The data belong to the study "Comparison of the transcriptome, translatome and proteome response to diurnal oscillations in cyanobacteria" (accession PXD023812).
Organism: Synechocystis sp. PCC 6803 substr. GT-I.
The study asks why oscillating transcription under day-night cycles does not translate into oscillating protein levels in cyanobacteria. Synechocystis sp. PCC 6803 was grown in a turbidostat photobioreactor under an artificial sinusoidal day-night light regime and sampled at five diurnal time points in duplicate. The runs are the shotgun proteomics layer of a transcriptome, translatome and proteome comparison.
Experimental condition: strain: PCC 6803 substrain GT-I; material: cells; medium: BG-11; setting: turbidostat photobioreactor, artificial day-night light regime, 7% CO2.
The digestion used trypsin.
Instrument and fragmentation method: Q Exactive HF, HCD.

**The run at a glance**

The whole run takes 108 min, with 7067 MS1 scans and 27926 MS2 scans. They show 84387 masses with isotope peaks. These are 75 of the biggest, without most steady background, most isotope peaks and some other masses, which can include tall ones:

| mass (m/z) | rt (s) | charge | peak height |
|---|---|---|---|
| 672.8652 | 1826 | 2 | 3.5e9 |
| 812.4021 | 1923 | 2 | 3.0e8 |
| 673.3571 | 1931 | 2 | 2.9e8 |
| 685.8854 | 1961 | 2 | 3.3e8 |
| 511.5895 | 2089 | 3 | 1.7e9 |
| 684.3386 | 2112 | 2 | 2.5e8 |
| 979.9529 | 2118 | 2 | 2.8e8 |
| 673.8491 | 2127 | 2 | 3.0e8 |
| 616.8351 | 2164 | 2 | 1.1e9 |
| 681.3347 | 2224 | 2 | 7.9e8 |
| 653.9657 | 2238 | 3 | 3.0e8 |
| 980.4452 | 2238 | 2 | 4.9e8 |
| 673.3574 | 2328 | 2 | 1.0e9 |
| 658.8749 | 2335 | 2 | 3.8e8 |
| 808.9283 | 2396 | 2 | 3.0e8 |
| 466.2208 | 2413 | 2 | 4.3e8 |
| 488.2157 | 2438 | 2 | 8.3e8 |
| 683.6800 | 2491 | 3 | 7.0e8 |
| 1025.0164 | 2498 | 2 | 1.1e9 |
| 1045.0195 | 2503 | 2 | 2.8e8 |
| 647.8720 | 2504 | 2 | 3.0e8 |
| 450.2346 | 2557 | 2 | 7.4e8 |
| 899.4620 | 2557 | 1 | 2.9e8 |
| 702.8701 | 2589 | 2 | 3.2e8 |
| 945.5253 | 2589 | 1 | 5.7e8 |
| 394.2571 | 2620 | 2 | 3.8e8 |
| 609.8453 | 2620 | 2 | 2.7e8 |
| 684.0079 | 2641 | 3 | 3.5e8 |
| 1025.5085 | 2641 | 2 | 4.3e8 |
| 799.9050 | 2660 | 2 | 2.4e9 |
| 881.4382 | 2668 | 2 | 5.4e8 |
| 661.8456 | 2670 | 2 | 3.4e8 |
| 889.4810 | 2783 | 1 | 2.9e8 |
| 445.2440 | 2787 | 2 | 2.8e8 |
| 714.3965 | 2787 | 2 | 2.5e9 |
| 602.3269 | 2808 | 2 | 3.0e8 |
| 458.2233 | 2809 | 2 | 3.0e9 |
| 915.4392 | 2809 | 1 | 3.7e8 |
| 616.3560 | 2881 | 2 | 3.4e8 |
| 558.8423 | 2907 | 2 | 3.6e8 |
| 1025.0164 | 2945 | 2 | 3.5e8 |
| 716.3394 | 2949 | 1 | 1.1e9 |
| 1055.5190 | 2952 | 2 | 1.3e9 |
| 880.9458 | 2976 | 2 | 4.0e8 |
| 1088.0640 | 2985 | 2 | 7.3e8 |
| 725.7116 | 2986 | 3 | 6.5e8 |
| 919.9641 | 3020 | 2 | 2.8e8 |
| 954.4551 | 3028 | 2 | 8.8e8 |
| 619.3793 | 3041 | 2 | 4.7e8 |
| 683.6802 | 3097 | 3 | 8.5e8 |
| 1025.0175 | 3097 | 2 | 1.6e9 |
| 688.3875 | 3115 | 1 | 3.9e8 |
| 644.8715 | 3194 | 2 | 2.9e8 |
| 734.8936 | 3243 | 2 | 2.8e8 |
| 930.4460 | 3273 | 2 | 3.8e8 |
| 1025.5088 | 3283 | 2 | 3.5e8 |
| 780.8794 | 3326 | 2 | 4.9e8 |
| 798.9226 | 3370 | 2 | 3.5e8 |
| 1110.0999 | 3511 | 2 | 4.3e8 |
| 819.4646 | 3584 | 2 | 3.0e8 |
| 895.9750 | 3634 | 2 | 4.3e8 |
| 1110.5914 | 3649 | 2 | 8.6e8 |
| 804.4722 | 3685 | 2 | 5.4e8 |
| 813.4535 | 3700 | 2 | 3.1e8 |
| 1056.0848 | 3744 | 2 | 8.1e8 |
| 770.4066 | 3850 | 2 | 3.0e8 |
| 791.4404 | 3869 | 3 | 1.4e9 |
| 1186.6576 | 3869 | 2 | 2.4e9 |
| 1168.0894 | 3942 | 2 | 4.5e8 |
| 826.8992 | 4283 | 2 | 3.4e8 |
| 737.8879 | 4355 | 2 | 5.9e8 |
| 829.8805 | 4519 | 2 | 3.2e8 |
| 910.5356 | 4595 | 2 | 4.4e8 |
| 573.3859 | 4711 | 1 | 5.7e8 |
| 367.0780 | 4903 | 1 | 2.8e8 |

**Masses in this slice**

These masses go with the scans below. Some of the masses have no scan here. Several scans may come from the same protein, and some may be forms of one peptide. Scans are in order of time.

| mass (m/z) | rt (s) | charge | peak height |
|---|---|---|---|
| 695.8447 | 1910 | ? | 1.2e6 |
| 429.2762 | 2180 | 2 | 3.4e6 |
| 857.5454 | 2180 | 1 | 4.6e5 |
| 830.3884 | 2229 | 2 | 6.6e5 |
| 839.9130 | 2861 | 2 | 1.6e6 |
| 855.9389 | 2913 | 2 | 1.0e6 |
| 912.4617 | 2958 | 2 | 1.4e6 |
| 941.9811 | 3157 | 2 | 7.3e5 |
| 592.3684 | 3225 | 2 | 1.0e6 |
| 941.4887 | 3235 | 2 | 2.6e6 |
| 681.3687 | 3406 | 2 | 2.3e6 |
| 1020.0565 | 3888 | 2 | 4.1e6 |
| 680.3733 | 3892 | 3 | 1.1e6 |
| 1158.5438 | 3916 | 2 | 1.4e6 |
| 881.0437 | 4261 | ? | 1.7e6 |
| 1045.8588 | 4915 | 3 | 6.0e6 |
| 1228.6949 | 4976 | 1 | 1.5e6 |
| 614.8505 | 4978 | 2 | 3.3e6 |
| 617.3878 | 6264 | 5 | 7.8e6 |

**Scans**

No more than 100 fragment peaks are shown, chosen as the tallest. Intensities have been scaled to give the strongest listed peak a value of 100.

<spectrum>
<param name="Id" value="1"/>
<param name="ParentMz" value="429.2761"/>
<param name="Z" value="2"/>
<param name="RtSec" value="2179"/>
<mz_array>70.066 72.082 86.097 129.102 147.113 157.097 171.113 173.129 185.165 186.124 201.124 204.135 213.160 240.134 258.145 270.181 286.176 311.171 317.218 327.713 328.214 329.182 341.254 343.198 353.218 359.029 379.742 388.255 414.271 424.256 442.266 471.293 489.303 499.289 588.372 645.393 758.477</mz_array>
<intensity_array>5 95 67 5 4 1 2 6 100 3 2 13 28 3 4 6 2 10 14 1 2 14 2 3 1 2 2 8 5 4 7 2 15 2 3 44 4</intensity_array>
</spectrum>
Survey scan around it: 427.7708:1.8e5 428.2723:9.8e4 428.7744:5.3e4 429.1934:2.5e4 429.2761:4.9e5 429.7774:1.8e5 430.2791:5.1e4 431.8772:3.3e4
Leading candidate: VLGVTALGK (prob. 0.99)
Source protein: Phosphoribosylamine--glycine ligase (purD, P74232)
Fragment matches: 147.113 = y1 | 204.135 = y2 | 317.218 = y3 | 388.255 = y4 | 489.303 = y5 | 588.372 = y6 | 645.393 = y7 | 758.477 = y8 | 379.742 = y8^2 | 213.160 = b2 | 270.181 = b3 | 129.102 = y1-H2O | 186.124 = y2-H2O | 471.293 = y5-H2O | 286.176 = y6-NH3^2 | 185.165 = a2 | 157.097 = internal GV | 171.113 = internal LG | 173.129 = internal VT-CO | 201.124 = internal VT | 240.134 = internal GVT-H2O | 258.145 = internal GVT | 329.182 = internal GVTA | 343.198 = internal TALG | 72.082 = imm. V | 86.097 = imm. L/I

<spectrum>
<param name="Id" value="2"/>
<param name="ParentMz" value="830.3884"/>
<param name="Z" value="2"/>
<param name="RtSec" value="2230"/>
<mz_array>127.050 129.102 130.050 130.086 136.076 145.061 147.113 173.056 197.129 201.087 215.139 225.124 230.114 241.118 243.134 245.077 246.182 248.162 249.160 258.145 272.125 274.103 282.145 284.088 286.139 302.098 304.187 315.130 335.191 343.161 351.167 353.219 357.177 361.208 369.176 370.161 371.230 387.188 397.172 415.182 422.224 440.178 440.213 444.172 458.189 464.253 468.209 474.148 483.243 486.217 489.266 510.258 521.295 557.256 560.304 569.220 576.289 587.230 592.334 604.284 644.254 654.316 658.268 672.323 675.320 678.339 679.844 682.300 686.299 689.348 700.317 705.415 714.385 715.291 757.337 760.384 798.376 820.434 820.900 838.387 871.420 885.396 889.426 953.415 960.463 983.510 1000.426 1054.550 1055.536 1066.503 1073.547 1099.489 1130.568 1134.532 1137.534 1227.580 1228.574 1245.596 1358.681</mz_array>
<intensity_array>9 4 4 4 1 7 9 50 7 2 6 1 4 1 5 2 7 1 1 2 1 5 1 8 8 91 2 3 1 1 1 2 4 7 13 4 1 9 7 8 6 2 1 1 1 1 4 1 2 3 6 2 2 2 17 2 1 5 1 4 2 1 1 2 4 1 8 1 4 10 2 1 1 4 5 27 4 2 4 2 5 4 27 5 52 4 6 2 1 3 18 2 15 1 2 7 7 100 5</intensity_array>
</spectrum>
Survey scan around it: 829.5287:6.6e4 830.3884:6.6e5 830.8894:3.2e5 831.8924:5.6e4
Leading candidate: GDEIN(deam)GLAEAEAQDVK (prob. 0.99)
Source protein: Phosphoribosylamine--glycine ligase (purD, P74232)
Fragment matches: 147.113 = y1 | 246.182 = y2 | 361.208 = y3 | 489.266 = y4 | 560.304 = y5 | 689.348 = y6 | 760.384 = y7 | 889.426 = y8 | 960.463 = y9 | 1073.547 = y10 | 1130.568 = y11 | 1245.596 = y12 | 1358.681 = y13 | 679.844 = y13^2 | 173.056 = b2 | 302.098 = b3 | 415.182 = b4 | 587.230 = b6 | 700.317 = b7 | 129.102 = y1-H2O | 130.086 = y1-NH3 | 672.323 = y6-NH3 | 871.420 = y8-H2O | 1055.536 = y10-H2O | 1227.580 = y12-H2O | 1228.574 = y12-NH3 | 284.088 = b3-H2O | 397.172 = b4-H2O | 569.220 = b6-H2O | 682.300 = b7-H2O | 953.415 = b10-H2O | 145.061 = a2 | 274.103 = a3 | 387.188 = a4 | 201.087 = internal AE | 215.139 = internal EI-CO | 225.124 = internal EI-H2O | 243.134 = internal EI | 245.077 = internal DE | 272.125 = internal AEA | 286.139 = internal IN(deam)G | 315.130 = internal AQD | 343.161 = internal QDV | 357.177 = internal N(deam)GLA | 444.172 = internal EAQD

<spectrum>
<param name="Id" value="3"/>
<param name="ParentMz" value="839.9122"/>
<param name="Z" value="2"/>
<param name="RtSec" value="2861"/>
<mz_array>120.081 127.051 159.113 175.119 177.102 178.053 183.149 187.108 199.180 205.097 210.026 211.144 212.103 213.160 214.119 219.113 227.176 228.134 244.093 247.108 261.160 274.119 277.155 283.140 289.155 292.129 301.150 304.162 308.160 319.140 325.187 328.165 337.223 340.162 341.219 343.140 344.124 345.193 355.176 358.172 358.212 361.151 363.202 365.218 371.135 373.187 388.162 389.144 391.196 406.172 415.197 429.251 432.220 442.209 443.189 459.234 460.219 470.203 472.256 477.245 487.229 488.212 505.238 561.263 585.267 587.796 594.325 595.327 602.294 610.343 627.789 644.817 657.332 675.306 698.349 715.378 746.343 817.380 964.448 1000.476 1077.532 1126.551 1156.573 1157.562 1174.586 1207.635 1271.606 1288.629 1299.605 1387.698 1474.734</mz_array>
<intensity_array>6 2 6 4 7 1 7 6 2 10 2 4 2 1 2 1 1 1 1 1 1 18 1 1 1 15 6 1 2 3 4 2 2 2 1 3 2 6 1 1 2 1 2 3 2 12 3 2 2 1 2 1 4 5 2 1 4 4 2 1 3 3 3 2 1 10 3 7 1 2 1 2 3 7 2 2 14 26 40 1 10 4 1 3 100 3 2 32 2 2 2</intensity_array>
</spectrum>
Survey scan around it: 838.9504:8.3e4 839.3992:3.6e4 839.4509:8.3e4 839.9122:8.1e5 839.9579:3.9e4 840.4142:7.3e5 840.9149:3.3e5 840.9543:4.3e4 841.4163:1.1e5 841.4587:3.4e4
Leading candidate: GFSVNPIFAANEQER (prob. 0.99)
Source protein: Slr1363 protein (slr1363, P73537)
Fragment matches: 175.119 = y1 | 304.162 = y2 | 432.220 = y3 | 561.263 = y4 | 675.306 = y5 | 746.343 = y6 | 817.380 = y7 | 964.448 = y8 | 1077.532 = y9 | 1174.586 = y10 | 587.796 = y10^2 | 1288.629 = y11 | 644.817 = y11^2 | 1387.698 = y12 | 1474.734 = y13 | 205.097 = b2 | 292.129 = b3 | 391.196 = b4 | 505.238 = b5 | 602.294 = b6 | 715.378 = b7 | 415.197 = y3-NH3 | 1156.573 = y10-H2O | 1157.562 = y10-NH3 | 1271.606 = y11-NH3 | 274.119 = b3-H2O | 373.187 = b4-H2O | 487.229 = b5-H2O | 488.212 = b5-NH3 | 585.267 = b6-NH3 | 698.349 = b7-NH3 | 177.102 = a2 | 363.202 = a4 | 477.245 = a5 | 159.113 = internal SV-CO | 183.149 = internal PI-CO | 187.108 = internal SV | 211.144 = internal PI | 212.103 = internal NP | 214.119 = internal VN | 219.113 = internal FA | 244.093 = internal NE | 261.160 = internal IF | 283.140 = internal SVN-H2O | 301.150 = internal SVN | 325.187 = internal NPI | 358.212 = internal PIF | 429.251 = internal PIFA | 443.189 = internal ANEQ | 472.256 = internal NPIF | 120.081 = imm. F

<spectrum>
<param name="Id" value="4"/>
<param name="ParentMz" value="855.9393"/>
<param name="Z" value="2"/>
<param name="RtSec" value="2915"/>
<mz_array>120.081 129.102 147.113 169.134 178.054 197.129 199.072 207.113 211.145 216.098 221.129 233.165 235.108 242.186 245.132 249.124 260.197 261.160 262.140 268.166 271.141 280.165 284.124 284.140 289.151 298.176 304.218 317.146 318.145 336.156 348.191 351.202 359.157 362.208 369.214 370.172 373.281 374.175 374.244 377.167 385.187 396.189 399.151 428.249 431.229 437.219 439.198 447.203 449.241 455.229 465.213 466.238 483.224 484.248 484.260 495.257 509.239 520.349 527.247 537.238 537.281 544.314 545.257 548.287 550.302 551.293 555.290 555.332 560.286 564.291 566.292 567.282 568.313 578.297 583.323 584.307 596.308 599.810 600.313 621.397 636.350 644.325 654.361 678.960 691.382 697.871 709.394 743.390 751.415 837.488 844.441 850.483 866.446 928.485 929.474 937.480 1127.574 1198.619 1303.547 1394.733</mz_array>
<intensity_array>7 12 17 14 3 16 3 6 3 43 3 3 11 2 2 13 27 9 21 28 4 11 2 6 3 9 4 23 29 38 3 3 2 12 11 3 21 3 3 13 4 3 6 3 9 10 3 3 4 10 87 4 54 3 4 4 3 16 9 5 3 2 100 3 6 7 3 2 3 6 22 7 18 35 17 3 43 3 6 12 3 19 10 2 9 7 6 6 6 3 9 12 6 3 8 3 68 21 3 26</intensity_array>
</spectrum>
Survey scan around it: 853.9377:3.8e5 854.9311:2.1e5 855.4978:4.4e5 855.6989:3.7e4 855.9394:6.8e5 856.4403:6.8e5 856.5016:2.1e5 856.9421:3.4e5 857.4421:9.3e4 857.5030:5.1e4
Leading candidate: TNTPVAPWTVVPAN(deam)DK (prob. 0.99)
Source protein: Slr1363 protein (slr1363, P73537)
Fragment matches: 147.113 = y1 | 262.140 = y2 | 377.167 = y3 | 545.257 = y5 | 644.325 = y6 | 743.390 = y7 | 844.441 = y8 | 1127.574 = y10 | 564.291 = y10^2 | 1198.619 = y11 | 599.810 = y11^2 | 1394.733 = y13 | 697.871 = y13^2 | 216.098 = b2 | 317.146 = b3 | 584.307 = b6 | 129.102 = y1-H2O | 359.157 = y3-H2O | 527.247 = y5-H2O | 555.290 = y10-H2O^2 | 199.072 = b2-NH3 | 396.189 = b4-H2O | 495.257 = b5-H2O | 566.292 = b6-H2O | 567.282 = b6-NH3 | 289.151 = a3 | 268.166 = internal PVA | 280.165 = internal TPV-H2O | 284.124 = internal PAN(deam) | 298.176 = internal TPV | 369.214 = internal TPVA | 385.187 = internal PWT | 399.151 = internal PAN(deam)D | 583.323 = internal PWTVV

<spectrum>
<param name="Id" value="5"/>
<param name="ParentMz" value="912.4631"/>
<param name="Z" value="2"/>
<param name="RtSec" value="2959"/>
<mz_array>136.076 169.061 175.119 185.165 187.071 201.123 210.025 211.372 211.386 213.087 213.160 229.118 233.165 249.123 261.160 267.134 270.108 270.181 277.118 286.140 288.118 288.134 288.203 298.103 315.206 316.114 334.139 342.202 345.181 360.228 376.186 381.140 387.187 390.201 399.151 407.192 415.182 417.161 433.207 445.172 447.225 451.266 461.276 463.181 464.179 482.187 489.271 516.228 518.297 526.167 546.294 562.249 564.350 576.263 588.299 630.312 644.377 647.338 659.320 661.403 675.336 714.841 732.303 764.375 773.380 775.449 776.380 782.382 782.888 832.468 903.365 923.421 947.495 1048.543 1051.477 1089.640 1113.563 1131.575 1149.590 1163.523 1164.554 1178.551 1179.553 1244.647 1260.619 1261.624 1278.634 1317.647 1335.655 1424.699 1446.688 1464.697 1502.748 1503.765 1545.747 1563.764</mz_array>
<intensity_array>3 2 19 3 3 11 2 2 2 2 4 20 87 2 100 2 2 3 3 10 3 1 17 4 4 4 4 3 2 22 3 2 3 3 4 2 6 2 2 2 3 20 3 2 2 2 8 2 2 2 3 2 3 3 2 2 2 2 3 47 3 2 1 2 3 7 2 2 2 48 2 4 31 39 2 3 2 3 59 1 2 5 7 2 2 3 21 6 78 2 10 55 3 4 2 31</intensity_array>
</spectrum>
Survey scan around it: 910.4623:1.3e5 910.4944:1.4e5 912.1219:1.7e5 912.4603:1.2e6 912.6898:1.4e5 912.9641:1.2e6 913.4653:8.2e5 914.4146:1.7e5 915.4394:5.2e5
Leading candidate: FIVEGETTDGNPLYIR (prob. 0.99)
Source protein: Slr1552 protein (slr1552, P73446)
Fragment matches: 175.119 = y1 | 288.203 = y2 | 451.266 = y3 | 564.350 = y4 | 661.403 = y5 | 775.449 = y6 | 832.468 = y7 | 947.495 = y8 | 1048.543 = y9 | 1149.590 = y10 | 1278.634 = y11 | 1335.655 = y12 | 1464.697 = y13 | 1563.764 = y14 | 782.382 = y14^2 | 261.160 = b2 | 360.228 = b3 | 489.271 = b4 | 546.294 = b5 | 675.336 = b6 | 776.380 = b7 | 1163.523 = b11 | 644.377 = y5-NH3 | 1131.575 = y10-H2O | 1260.619 = y11-H2O | 1317.647 = y12-H2O | 659.320 = y12-H2O^2 | 1446.688 = y13-H2O | 1545.747 = y14-H2O | 773.380 = y14-H2O^2 | 233.165 = a2 | 461.276 = a4 | 518.297 = a5 | 647.338 = a6 | 169.061 = internal EG-H2O | 185.165 = internal IV-CO | 187.071 = internal EG | 201.123 = internal VE-CO | 213.160 = internal IV | 229.118 = internal VE | 270.108 = internal GET-H2O | 286.140 = internal VEG | 288.118 = internal GET | 298.103 = internal EGE-H2O | 316.114 = internal EGE | 342.202 = internal IVE | 415.182 = internal VEGE | 417.161 = internal EGET | 136.076 = imm. Y | 782.888 = y14^2+i | 1261.624 = y11-H2O+i

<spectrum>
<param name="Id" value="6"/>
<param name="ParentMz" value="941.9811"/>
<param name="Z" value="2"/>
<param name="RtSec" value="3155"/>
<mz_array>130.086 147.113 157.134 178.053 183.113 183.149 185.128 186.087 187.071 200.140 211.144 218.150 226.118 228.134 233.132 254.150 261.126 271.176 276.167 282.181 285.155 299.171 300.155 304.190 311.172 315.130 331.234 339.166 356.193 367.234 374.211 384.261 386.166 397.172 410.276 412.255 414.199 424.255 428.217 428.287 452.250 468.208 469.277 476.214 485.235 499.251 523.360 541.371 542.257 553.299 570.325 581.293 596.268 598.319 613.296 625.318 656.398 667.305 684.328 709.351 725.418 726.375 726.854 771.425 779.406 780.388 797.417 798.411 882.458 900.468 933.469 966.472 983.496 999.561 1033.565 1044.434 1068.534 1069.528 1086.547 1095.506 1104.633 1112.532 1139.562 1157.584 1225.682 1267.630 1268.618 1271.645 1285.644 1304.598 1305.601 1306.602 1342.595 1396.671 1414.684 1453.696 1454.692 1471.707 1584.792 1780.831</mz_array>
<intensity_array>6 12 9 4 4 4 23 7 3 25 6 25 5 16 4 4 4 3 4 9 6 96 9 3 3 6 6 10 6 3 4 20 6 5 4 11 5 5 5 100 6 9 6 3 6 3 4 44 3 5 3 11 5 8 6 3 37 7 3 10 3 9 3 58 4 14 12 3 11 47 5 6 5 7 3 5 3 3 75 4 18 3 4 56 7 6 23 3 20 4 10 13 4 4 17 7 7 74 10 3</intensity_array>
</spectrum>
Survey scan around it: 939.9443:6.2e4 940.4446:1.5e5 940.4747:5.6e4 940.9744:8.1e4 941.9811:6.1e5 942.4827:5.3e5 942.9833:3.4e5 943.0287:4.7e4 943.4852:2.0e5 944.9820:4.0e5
Leading candidate: LANLGEQAWEN(deam)DLPLAK (prob. 0.99)
Source protein: Alanine dehydrogenase (sll1682, P72775)
Fragment matches: 147.113 = y1 | 218.150 = y2 | 331.234 = y3 | 428.287 = y4 | 541.371 = y5 | 656.398 = y6 | 771.425 = y7 | 900.468 = y8 | 1086.547 = y9 | 1157.584 = y10 | 1285.644 = y11 | 1414.684 = y12 | 1471.707 = y13 | 1584.792 = y14 | 185.128 = b2 | 299.171 = b3 | 412.255 = b4 | 469.277 = b5 | 598.319 = b6 | 726.375 = b7 | 797.417 = b8 | 983.496 = b9 | 1112.532 = b10 | 1342.595 = b12 | 130.086 = y1-NH3 | 200.140 = y2-H2O | 410.276 = y4-H2O | 882.458 = y8-H2O | 1068.534 = y9-H2O | 1069.528 = y9-NH3 | 1267.630 = y11-H2O | 1268.618 = y11-NH3 | 1396.671 = y12-H2O | 1453.696 = y13-H2O | 1454.692 = y13-NH3 | 452.250 = b5-NH3 | 581.293 = b6-NH3 | 709.351 = b7-NH3 | 779.406 = b8-H2O | 780.388 = b8-NH3 | 966.472 = b9-NH3 | 1095.506 = b10-NH3 | 157.134 = a2 | 271.176 = a3 | 384.261 = a4 | 570.325 = a6 | 933.469 = precursor-NH3^2 | 183.149 = internal LP-CO | 186.087 = internal AN | 187.071 = internal GE | 211.144 = internal LP | 228.134 = internal NL | 282.181 = internal PLA | 285.155 = internal NLG | 300.155 = internal LGE | 315.130 = internal GEQ | 356.193 = internal ANLG | 386.166 = internal GEQA | 414.199 = internal NLGE | 428.217 = internal LGEQ

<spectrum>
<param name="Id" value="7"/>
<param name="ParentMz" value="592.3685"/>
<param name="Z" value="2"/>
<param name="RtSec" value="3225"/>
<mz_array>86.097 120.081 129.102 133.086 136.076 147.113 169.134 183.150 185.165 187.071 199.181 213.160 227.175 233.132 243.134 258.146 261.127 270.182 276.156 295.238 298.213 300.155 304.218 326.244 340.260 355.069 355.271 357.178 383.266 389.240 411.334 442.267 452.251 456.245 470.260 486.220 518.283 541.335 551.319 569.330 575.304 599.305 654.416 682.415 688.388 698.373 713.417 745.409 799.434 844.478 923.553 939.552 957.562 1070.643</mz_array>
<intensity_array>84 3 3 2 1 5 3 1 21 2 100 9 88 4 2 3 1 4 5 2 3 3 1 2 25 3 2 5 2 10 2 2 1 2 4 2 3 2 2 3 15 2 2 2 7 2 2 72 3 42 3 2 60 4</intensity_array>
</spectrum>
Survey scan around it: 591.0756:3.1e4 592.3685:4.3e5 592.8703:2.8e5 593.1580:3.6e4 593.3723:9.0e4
Leading candidate: LILVGLGEIEK (prob. 0.99)
Source protein: Probable cytosol aminopeptidase (pepA, P73971)
Fragment matches: 147.113 = y1 | 276.156 = y2 | 389.240 = y3 | 518.283 = y4 | 575.304 = y5 | 688.388 = y6 | 745.409 = y7 | 844.478 = y8 | 957.562 = y9 | 1070.643 = y10 | 227.175 = b2 | 340.260 = b3 | 129.102 = y1-H2O | 258.146 = y2-H2O | 939.552 = y9-H2O | 199.181 = a2 | 185.165 = internal LV-CO | 187.071 = internal GE | 213.160 = internal LV | 243.134 = internal EI | 270.182 = internal LVG | 300.155 = internal LGE | 326.244 = internal ILV | 357.178 = internal GLGE | 383.266 = internal ILVG | 86.097 = imm. L/I

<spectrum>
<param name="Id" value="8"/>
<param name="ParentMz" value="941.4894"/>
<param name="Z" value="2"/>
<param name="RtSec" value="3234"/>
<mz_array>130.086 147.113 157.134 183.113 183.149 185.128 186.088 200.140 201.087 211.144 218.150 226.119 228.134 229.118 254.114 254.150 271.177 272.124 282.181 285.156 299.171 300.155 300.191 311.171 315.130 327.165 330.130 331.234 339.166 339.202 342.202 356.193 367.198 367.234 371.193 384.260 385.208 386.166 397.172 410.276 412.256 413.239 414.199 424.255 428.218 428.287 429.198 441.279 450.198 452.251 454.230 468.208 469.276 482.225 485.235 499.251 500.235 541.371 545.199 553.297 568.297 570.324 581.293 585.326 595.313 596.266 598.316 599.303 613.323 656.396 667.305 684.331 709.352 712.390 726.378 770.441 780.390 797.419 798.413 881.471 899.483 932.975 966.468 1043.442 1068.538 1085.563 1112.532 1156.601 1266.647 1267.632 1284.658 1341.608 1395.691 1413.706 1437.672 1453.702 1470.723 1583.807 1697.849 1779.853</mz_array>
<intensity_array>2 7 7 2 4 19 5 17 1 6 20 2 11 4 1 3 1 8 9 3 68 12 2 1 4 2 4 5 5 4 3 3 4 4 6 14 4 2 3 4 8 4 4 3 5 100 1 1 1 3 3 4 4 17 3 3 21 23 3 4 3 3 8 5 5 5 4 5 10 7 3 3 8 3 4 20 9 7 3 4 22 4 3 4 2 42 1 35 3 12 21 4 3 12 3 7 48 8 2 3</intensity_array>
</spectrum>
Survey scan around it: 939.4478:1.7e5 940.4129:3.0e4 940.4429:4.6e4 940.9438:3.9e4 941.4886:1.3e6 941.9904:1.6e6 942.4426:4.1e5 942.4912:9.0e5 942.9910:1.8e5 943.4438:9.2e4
Compared with scan 6, this peptide measures about 0.98 Da lighter. Shared peaks include scan 6's b8, b10, y1, y2, y3, y4, y5 and y6. Moved by the same mass: that scan's b12 to 1341.608, y7 to 770.441, y8 to 899.483, y9 to 1085.563, y10 to 1156.601.
Leading candidate: LANLGEQAWENDLPLAK (prob. 0.99)
Source protein: Alanine dehydrogenase (sll1682, P72775)
Fragment matches: 147.113 = y1 | 218.150 = y2 | 331.234 = y3 | 428.287 = y4 | 541.371 = y5 | 656.396 = y6 | 770.441 = y7 | 899.483 = y8 | 1085.563 = y9 | 1156.601 = y10 | 1284.658 = y11 | 1413.706 = y12 | 1470.723 = y13 | 1583.807 = y14 | 1697.849 = y15 | 185.128 = b2 | 299.171 = b3 | 412.256 = b4 | 469.276 = b5 | 598.316 = b6 | 726.378 = b7 | 797.419 = b8 | 1112.532 = b10 | 1341.608 = b12 | 130.086 = y1-NH3 | 200.140 = y2-H2O | 410.276 = y4-H2O | 881.471 = y8-H2O | 1068.538 = y9-NH3 | 1266.647 = y11-H2O | 1267.632 = y11-NH3 | 1395.691 = y12-H2O | 1453.702 = y13-NH3 | 452.251 = b5-NH3 | 581.293 = b6-NH3 | 709.352 = b7-NH3 | 780.390 = b8-NH3 | 966.468 = b9-NH3 | 1437.672 = b13-NH3 | 157.134 = a2 | 271.177 = a3 | 384.260 = a4 | 441.279 = a5 | 570.324 = a6 | 932.975 = precursor-NH3^2 | 183.149 = internal LP-CO | 186.088 = internal AN | 211.144 = internal LP | 228.134 = internal NL | 229.118 = internal DL | 282.181 = internal PLA | 285.156 = internal NLG | 300.155 = internal LGE | 315.130 = internal GEQ | 356.193 = internal ANLG | 386.166 = internal GEQA | 414.199 = internal NLGE | 545.199 = internal WEND

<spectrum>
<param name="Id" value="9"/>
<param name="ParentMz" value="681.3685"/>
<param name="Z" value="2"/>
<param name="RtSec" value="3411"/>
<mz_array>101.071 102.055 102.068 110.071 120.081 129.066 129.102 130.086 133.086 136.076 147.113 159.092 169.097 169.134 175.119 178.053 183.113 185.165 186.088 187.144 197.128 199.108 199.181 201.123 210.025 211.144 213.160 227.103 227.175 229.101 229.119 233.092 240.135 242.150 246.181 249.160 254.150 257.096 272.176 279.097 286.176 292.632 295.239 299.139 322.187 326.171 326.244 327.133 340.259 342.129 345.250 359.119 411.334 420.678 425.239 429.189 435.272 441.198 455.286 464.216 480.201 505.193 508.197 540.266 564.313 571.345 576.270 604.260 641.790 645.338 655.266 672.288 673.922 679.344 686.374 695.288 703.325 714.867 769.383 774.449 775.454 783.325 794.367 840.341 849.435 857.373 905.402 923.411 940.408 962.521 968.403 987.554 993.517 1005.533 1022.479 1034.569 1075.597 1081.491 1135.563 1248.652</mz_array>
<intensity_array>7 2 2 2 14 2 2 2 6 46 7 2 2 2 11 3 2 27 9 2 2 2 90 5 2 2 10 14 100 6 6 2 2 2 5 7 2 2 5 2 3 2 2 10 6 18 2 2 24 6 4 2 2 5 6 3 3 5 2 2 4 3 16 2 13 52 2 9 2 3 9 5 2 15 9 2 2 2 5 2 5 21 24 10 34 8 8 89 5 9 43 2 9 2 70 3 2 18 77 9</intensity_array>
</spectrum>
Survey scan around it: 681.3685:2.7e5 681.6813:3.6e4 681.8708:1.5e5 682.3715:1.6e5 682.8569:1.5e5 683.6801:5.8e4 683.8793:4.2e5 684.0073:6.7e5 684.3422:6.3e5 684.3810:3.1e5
Leading candidate: ILLVEDDELFR (prob. 0.99)
Source protein: NarL subfamily (sll1592, P73864)
Fragment matches: 175.119 = y1 | 322.187 = y2 | 435.272 = y3 | 564.313 = y4 | 679.344 = y5 | 794.367 = y6 | 923.411 = y7 | 1022.479 = y8 | 1135.563 = y9 | 1248.652 = y10 | 227.175 = b2 | 340.259 = b3 | 905.402 = y7-H2O | 199.181 = a2 | 185.165 = internal LV-CO | 201.123 = internal VE-CO | 213.160 = internal LV | 229.119 = internal VE | 326.244 = internal LLV | 455.286 = internal LLVE | 102.055 = imm. E | 120.081 = imm. F

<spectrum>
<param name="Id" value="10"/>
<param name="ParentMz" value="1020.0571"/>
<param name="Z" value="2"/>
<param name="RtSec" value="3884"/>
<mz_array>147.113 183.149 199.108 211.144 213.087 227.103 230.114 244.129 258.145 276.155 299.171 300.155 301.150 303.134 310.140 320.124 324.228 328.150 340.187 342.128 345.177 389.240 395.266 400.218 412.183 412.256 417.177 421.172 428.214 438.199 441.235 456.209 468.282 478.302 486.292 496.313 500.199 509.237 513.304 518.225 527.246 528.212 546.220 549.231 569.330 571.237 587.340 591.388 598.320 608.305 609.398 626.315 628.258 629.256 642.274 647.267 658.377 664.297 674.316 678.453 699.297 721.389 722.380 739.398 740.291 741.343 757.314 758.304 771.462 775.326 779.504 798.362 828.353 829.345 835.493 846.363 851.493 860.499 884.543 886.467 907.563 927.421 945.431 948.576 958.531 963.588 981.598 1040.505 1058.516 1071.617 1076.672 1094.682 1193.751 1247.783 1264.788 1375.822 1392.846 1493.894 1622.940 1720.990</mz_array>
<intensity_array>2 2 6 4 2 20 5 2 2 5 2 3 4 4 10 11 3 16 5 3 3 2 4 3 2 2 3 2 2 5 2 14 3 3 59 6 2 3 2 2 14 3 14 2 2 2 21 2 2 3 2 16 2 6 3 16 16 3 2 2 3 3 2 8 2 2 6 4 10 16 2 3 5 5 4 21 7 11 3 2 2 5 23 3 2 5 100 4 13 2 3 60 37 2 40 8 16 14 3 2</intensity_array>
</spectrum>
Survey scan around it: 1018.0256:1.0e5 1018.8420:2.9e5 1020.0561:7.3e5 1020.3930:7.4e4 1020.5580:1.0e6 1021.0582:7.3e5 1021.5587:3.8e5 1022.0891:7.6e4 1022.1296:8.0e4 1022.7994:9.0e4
Leading candidate: FGDPETQAVLPLLATPLEK (prob. 0.99)
Source protein: Phosphoribosylamine--glycine ligase (purD, P74232)
Fragment matches: 147.113 = y1 | 276.155 = y2 | 389.240 = y3 | 486.292 = y4 | 587.340 = y5 | 658.377 = y6 | 771.462 = y7 | 884.543 = y8 | 981.598 = y9 | 1094.682 = y10 | 1193.751 = y11 | 1264.788 = y12 | 1392.846 = y13 | 1493.894 = y14 | 1622.940 = y15 | 860.499 = y16^2 | 320.124 = b3 | 417.177 = b4 | 546.220 = b5 | 647.267 = b6 | 775.326 = b7 | 846.363 = b8 | 945.431 = b9 | 1058.516 = b10 | 258.145 = y2-H2O | 468.282 = y4-H2O | 569.330 = y5-H2O | 963.588 = y9-H2O | 1076.672 = y10-H2O | 1375.822 = y13-NH3 | 851.493 = y16-H2O^2 | 528.212 = b5-H2O | 629.256 = b6-H2O | 757.314 = b7-H2O | 758.304 = b7-NH3 | 828.353 = b8-H2O | 927.421 = b9-H2O | 1040.505 = b10-H2O | 518.225 = a5 | 183.149 = internal LP-CO | 199.108 = internal TP | 211.144 = internal LP | 213.087 = internal DP | 227.103 = internal PE | 230.114 = internal TQ | 299.171 = internal QAV | 301.150 = internal TQA | 310.140 = internal PET-H2O | 324.228 = internal LPL | 328.150 = internal PET | 340.187 = internal PLE | 342.128 = internal DPE | 395.266 = internal PLLA | 400.218 = internal TQAV | 412.256 = internal QAVL | 441.235 = internal TPLE | 456.209 = internal PETQ | 496.313 = internal PLLAT | 527.246 = internal PETQA | 626.315 = internal PETQAV

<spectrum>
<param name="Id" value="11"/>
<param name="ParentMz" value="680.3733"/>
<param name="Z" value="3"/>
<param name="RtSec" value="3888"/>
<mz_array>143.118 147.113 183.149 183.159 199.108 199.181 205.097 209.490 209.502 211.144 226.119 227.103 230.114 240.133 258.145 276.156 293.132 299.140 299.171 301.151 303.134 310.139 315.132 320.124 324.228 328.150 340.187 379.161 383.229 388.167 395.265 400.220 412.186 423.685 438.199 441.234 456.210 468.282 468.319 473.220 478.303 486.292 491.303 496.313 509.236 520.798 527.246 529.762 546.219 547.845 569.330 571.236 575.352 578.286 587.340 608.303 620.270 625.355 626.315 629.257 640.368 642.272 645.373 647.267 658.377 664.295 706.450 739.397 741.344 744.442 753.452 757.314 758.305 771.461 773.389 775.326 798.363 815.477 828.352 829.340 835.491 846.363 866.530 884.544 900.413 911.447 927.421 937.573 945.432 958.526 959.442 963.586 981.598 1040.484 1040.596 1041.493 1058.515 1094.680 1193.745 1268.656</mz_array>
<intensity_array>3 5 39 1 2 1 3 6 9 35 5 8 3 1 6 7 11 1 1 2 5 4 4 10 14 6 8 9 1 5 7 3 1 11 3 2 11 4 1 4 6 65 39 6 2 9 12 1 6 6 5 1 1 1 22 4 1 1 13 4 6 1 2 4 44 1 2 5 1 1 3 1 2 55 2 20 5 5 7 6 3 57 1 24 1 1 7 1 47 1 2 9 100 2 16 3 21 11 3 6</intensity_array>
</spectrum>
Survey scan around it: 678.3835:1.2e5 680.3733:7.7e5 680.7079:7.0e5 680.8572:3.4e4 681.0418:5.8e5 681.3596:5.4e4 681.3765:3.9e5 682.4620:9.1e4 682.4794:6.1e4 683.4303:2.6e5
Same neutral mass as scan 10, in a different charge state and at about the same time. Shared peaks include that scan's y4, y5, y6, y7, y8, y9, y10 and y11.
Leading candidate: FGDPETQAVLPLLATPLEK (prob. 0.99)
Source protein: Phosphoribosylamine--glycine ligase (purD, P74232)
Fragment matches: 147.113 = y1 | 276.156 = y2 | 486.292 = y4 | 587.340 = y5 | 658.377 = y6 | 771.461 = y7 | 884.544 = y8 | 981.598 = y9 | 491.303 = y9^2 | 1094.680 = y10 | 547.845 = y10^2 | 1193.745 = y11 | 205.097 = b2 | 320.124 = b3 | 546.219 = b5 | 647.267 = b6 | 775.326 = b7 | 846.363 = b8 | 945.432 = b9 | 1058.515 = b10 | 1268.656 = b12 | 258.145 = y2-H2O | 468.282 = y4-H2O | 569.330 = y5-H2O | 640.368 = y6-H2O | 753.452 = y7-H2O | 866.530 = y8-H2O | 963.586 = y9-H2O | 629.257 = b6-H2O | 757.314 = b7-H2O | 758.305 = b7-NH3 | 828.352 = b8-H2O | 829.340 = b8-NH3 | 927.421 = b9-H2O | 1041.493 = b10-NH3 | 183.149 = internal LP-CO | 199.108 = internal TP | 211.144 = internal LP | 227.103 = internal PE | 230.114 = internal TQ | 299.171 = internal QAV | 301.151 = internal TQA | 310.139 = internal PET-H2O | 324.228 = internal LPL | 328.150 = internal PET | 340.187 = internal PLE | 383.229 = internal LATP | 395.265 = internal PLLA | 400.220 = internal TQAV | 441.234 = internal TPLE | 456.210 = internal PETQ | 496.313 = internal PLLAT | 527.246 = internal PETQA | 626.315 = internal PETQAV

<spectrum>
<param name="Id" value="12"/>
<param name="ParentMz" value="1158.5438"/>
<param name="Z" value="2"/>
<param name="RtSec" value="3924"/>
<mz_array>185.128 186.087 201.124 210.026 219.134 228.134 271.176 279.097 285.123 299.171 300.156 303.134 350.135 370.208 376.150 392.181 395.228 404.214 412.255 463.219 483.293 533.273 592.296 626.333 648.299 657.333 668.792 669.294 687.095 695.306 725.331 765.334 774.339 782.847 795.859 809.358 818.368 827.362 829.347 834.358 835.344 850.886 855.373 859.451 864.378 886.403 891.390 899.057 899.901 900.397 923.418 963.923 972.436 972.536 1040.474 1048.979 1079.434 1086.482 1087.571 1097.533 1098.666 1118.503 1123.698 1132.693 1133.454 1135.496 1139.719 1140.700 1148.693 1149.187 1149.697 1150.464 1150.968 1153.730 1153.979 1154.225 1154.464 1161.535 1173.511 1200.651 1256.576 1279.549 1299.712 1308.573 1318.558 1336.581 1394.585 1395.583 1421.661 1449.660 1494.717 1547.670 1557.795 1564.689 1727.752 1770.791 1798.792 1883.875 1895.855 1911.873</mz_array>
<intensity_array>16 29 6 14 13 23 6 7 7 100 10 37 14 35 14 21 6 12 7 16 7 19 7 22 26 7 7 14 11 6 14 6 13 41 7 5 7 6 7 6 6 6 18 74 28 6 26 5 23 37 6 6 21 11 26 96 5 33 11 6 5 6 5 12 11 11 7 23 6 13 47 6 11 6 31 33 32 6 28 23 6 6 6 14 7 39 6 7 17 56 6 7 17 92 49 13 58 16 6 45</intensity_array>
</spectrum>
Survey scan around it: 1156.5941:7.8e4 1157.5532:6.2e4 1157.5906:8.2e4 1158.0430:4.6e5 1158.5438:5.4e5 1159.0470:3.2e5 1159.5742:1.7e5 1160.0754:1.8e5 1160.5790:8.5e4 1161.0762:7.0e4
Leading candidate: not identified

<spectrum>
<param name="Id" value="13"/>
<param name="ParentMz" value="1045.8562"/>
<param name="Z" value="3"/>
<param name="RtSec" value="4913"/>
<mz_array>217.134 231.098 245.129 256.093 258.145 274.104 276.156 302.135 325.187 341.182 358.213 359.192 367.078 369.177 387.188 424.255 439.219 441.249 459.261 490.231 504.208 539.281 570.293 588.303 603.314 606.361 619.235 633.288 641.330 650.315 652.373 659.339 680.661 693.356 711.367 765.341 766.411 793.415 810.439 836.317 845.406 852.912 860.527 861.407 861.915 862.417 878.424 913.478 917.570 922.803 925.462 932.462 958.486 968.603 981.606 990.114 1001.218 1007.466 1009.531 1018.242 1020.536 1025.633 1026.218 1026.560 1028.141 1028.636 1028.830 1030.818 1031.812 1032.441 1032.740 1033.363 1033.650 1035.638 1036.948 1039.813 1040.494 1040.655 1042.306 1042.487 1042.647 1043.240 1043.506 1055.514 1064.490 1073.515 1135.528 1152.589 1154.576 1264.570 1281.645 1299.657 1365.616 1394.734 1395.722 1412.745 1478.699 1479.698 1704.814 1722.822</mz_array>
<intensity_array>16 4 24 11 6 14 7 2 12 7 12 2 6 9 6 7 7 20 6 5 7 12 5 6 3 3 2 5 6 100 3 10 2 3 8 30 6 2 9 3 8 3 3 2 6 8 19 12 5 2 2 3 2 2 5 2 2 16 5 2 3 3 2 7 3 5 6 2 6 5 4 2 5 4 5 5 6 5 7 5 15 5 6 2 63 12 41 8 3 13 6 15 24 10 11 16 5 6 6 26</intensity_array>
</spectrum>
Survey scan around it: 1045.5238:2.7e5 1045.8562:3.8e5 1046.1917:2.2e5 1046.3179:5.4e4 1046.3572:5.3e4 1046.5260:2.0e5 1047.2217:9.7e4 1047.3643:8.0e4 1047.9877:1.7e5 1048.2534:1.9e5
Leading candidate: ADSLPNLVDLNFLPFLTEAGEIDPNYEK selected as M+1 (prob. 0.99)
Source protein: Slr1035 protein (slr1035, P73146)
Fragment matches: 276.156 = y2 | 439.219 = y3 | 650.315 = y5 | 765.341 = y6 | 878.424 = y7 | 1007.466 = y8 | 1064.490 = y9 | 1135.528 = y10 | 1264.570 = y11 | 1365.616 = y12 | 1478.699 = y13 | 1722.822 = y15 | 861.915 = y15^2 | 274.104 = b3 | 387.188 = b4 | 711.367 = b7 | 810.439 = b8 | 925.462 = b9 | 1152.589 = b11 | 1299.657 = b12 | 1412.745 = b13 | 258.145 = y2-H2O | 633.288 = y5-NH3 | 861.407 = y7-NH3 | 1704.814 = y15-H2O | 852.912 = y15-H2O^2 | 1040.494 = y18-NH3^2 | 256.093 = b3-H2O | 369.177 = b4-H2O | 693.356 = b7-H2O | 793.415 = b8-NH3 | 1020.536 = b10-H2O | 1281.645 = b12-H2O | 1394.734 = b13-H2O | 1395.722 = b13-NH3 | 359.192 = a4 | 217.134 = internal PF-CO | 231.098 = internal TE | 245.129 = internal PF | 302.135 = internal TEA | 325.187 = internal LPN | 358.213 = internal FLP | 424.255 = internal PNLV | 459.261 = internal PFLT | 490.231 = internal DLNF | 504.208 = internal PNYE | 539.281 = internal PNLVD | 588.303 = internal PFLTE | 659.339 = internal PFLTEA | 862.417 = y15^2+i | 1479.698 = y13+i

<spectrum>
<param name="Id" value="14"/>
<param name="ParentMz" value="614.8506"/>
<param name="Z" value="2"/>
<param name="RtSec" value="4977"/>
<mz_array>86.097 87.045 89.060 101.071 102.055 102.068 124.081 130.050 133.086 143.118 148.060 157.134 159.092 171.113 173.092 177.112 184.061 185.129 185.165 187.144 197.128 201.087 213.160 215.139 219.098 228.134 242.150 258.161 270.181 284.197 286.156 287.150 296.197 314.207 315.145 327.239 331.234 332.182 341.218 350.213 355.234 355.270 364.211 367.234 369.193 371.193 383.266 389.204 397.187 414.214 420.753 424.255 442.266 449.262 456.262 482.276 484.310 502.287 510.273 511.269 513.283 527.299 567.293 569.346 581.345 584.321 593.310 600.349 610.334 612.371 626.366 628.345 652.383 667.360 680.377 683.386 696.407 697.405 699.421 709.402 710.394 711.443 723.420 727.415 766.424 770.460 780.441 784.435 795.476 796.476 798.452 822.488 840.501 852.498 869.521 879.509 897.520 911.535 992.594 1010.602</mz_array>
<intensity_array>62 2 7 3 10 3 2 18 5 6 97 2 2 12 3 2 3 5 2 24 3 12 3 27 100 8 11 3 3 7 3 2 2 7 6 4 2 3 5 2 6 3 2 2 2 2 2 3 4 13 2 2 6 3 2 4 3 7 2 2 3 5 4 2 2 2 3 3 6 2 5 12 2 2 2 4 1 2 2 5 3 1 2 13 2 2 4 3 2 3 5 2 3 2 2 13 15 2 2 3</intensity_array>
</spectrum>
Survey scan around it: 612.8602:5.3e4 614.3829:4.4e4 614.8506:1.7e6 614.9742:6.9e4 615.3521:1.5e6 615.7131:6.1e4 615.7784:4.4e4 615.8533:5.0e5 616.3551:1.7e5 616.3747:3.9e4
Leading candidate: TLVQWVLGLAE (prob. 0.99)
Source protein: Probable cytosol aminopeptidase (pepA, P73971)
Fragment matches: 148.060 = y1 | 219.098 = y2 | 332.182 = y3 | 389.204 = y4 | 502.287 = y5 | 215.139 = b2 | 314.207 = b3 | 442.266 = b4 | 628.345 = b5 | 727.415 = b6 | 840.501 = b7 | 897.520 = b8 | 1010.602 = b9 | 130.050 = y1-H2O | 201.087 = y2-H2O | 371.193 = y4-H2O | 197.128 = b2-H2O | 296.197 = b3-H2O | 424.255 = b4-H2O | 610.334 = b5-H2O | 709.402 = b6-H2O | 710.394 = b6-NH3 | 822.488 = b7-H2O | 879.509 = b8-H2O | 992.594 = b9-H2O | 187.144 = a2 | 600.349 = a5 | 699.421 = a6 | 869.521 = a8 | 143.118 = internal LG-CO | 157.134 = internal LA-CO | 171.113 = internal LG | 185.129 = internal LA | 185.165 = internal LV-CO | 213.160 = internal LV | 228.134 = internal VQ | 242.150 = internal GLA | 258.161 = internal WV-CO | 270.181 = internal VLG | 284.197 = internal LGL | 286.156 = internal WV | 287.150 = internal QW-CO | 315.145 = internal QW | 341.218 = internal LVQ | 355.234 = internal LGLA | 383.266 = internal VLGL | 414.214 = internal VQW | 456.262 = internal WVLG | 513.283 = internal VQWV | 527.299 = internal LVQW | 86.097 = imm. L/I | 101.071 = imm. Q | 102.055 = imm. E | 159.092 = imm. W

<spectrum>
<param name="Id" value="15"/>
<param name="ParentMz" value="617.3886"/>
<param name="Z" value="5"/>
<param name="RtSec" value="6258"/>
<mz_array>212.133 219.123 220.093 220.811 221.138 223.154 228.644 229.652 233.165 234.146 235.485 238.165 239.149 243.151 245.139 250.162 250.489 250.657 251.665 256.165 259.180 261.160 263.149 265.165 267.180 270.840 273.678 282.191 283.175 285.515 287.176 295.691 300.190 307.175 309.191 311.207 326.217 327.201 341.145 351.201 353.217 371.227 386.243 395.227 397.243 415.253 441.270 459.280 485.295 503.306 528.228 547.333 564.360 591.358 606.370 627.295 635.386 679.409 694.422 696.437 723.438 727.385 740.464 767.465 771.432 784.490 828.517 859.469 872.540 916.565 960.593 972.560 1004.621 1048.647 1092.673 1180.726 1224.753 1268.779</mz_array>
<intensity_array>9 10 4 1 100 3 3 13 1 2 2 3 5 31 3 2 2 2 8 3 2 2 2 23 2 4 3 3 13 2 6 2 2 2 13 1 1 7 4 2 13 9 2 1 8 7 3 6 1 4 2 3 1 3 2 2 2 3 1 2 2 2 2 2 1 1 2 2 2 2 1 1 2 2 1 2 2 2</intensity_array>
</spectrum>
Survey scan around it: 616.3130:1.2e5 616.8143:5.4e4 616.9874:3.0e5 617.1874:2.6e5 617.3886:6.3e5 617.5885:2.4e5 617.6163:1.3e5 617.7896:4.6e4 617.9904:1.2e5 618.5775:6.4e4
Leading candidate: no reliable match

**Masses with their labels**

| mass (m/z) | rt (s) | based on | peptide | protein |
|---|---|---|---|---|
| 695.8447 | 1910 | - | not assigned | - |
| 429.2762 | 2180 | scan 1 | VLGVTALGK | purD |
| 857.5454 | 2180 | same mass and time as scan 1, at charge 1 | VLGVTALGK | purD |
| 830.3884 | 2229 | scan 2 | GDEIN(deam)GLAEAEAQDVK | purD |
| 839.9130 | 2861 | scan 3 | GFSVNPIFAANEQER | Slr1363 protein (P73537) |
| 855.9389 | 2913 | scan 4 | TNTPVAPWTVVPAN(deam)DK | Slr1363 protein (P73537) |
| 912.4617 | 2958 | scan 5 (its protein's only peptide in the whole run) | FIVEGETTDGNPLYIR | Slr1552 protein (P73446) (rests on one peptide) |
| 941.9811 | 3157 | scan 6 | LANLGEQAWEN(deam)DLPLAK | Alanine dehydrogenase (P72775) |
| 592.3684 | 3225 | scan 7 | LILVGLGEIEK | pepA |
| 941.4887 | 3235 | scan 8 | LANLGEQAWENDLPLAK | Alanine dehydrogenase (P72775) |
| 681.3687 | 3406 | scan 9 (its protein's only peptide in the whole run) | ILLVEDDELFR | NarL subfamily (P73864) (rests on one peptide) |
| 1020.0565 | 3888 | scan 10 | FGDPETQAVLPLLATPLEK | purD |
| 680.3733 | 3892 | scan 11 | FGDPETQAVLPLLATPLEK | purD |
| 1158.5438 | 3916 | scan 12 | not assigned | - |
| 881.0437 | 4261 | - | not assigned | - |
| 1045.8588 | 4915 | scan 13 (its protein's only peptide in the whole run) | ADSLPNLVDLNFLPFLTEAGEIDPNYEK selected as M+1 | Slr1035 protein (P73146) (rests on one peptide) |
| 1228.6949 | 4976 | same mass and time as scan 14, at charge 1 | TLVQWVLGLAE | pepA |
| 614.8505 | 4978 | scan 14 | TLVQWVLGLAE | pepA |
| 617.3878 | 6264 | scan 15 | not assigned | - |

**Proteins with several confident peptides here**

- Scans 1, 2, 10 and 11: 3 peptides of Phosphoribosylamine--glycine ligase (purD, P74232). These scans cover residues 286-304, 344-359 and 379-387 of its 419 residues.
- Scans 3 and 4: 2 peptides of Slr1363 protein (slr1363, P73537). These scans cover residues 68-82 and 460-475 of its 500 residues.
- Scans 7 and 14: 2 peptides of Probable cytosol aminopeptidase (pepA, P73971). These scans cover residues 74-84 and 482-492 of its 492 residues.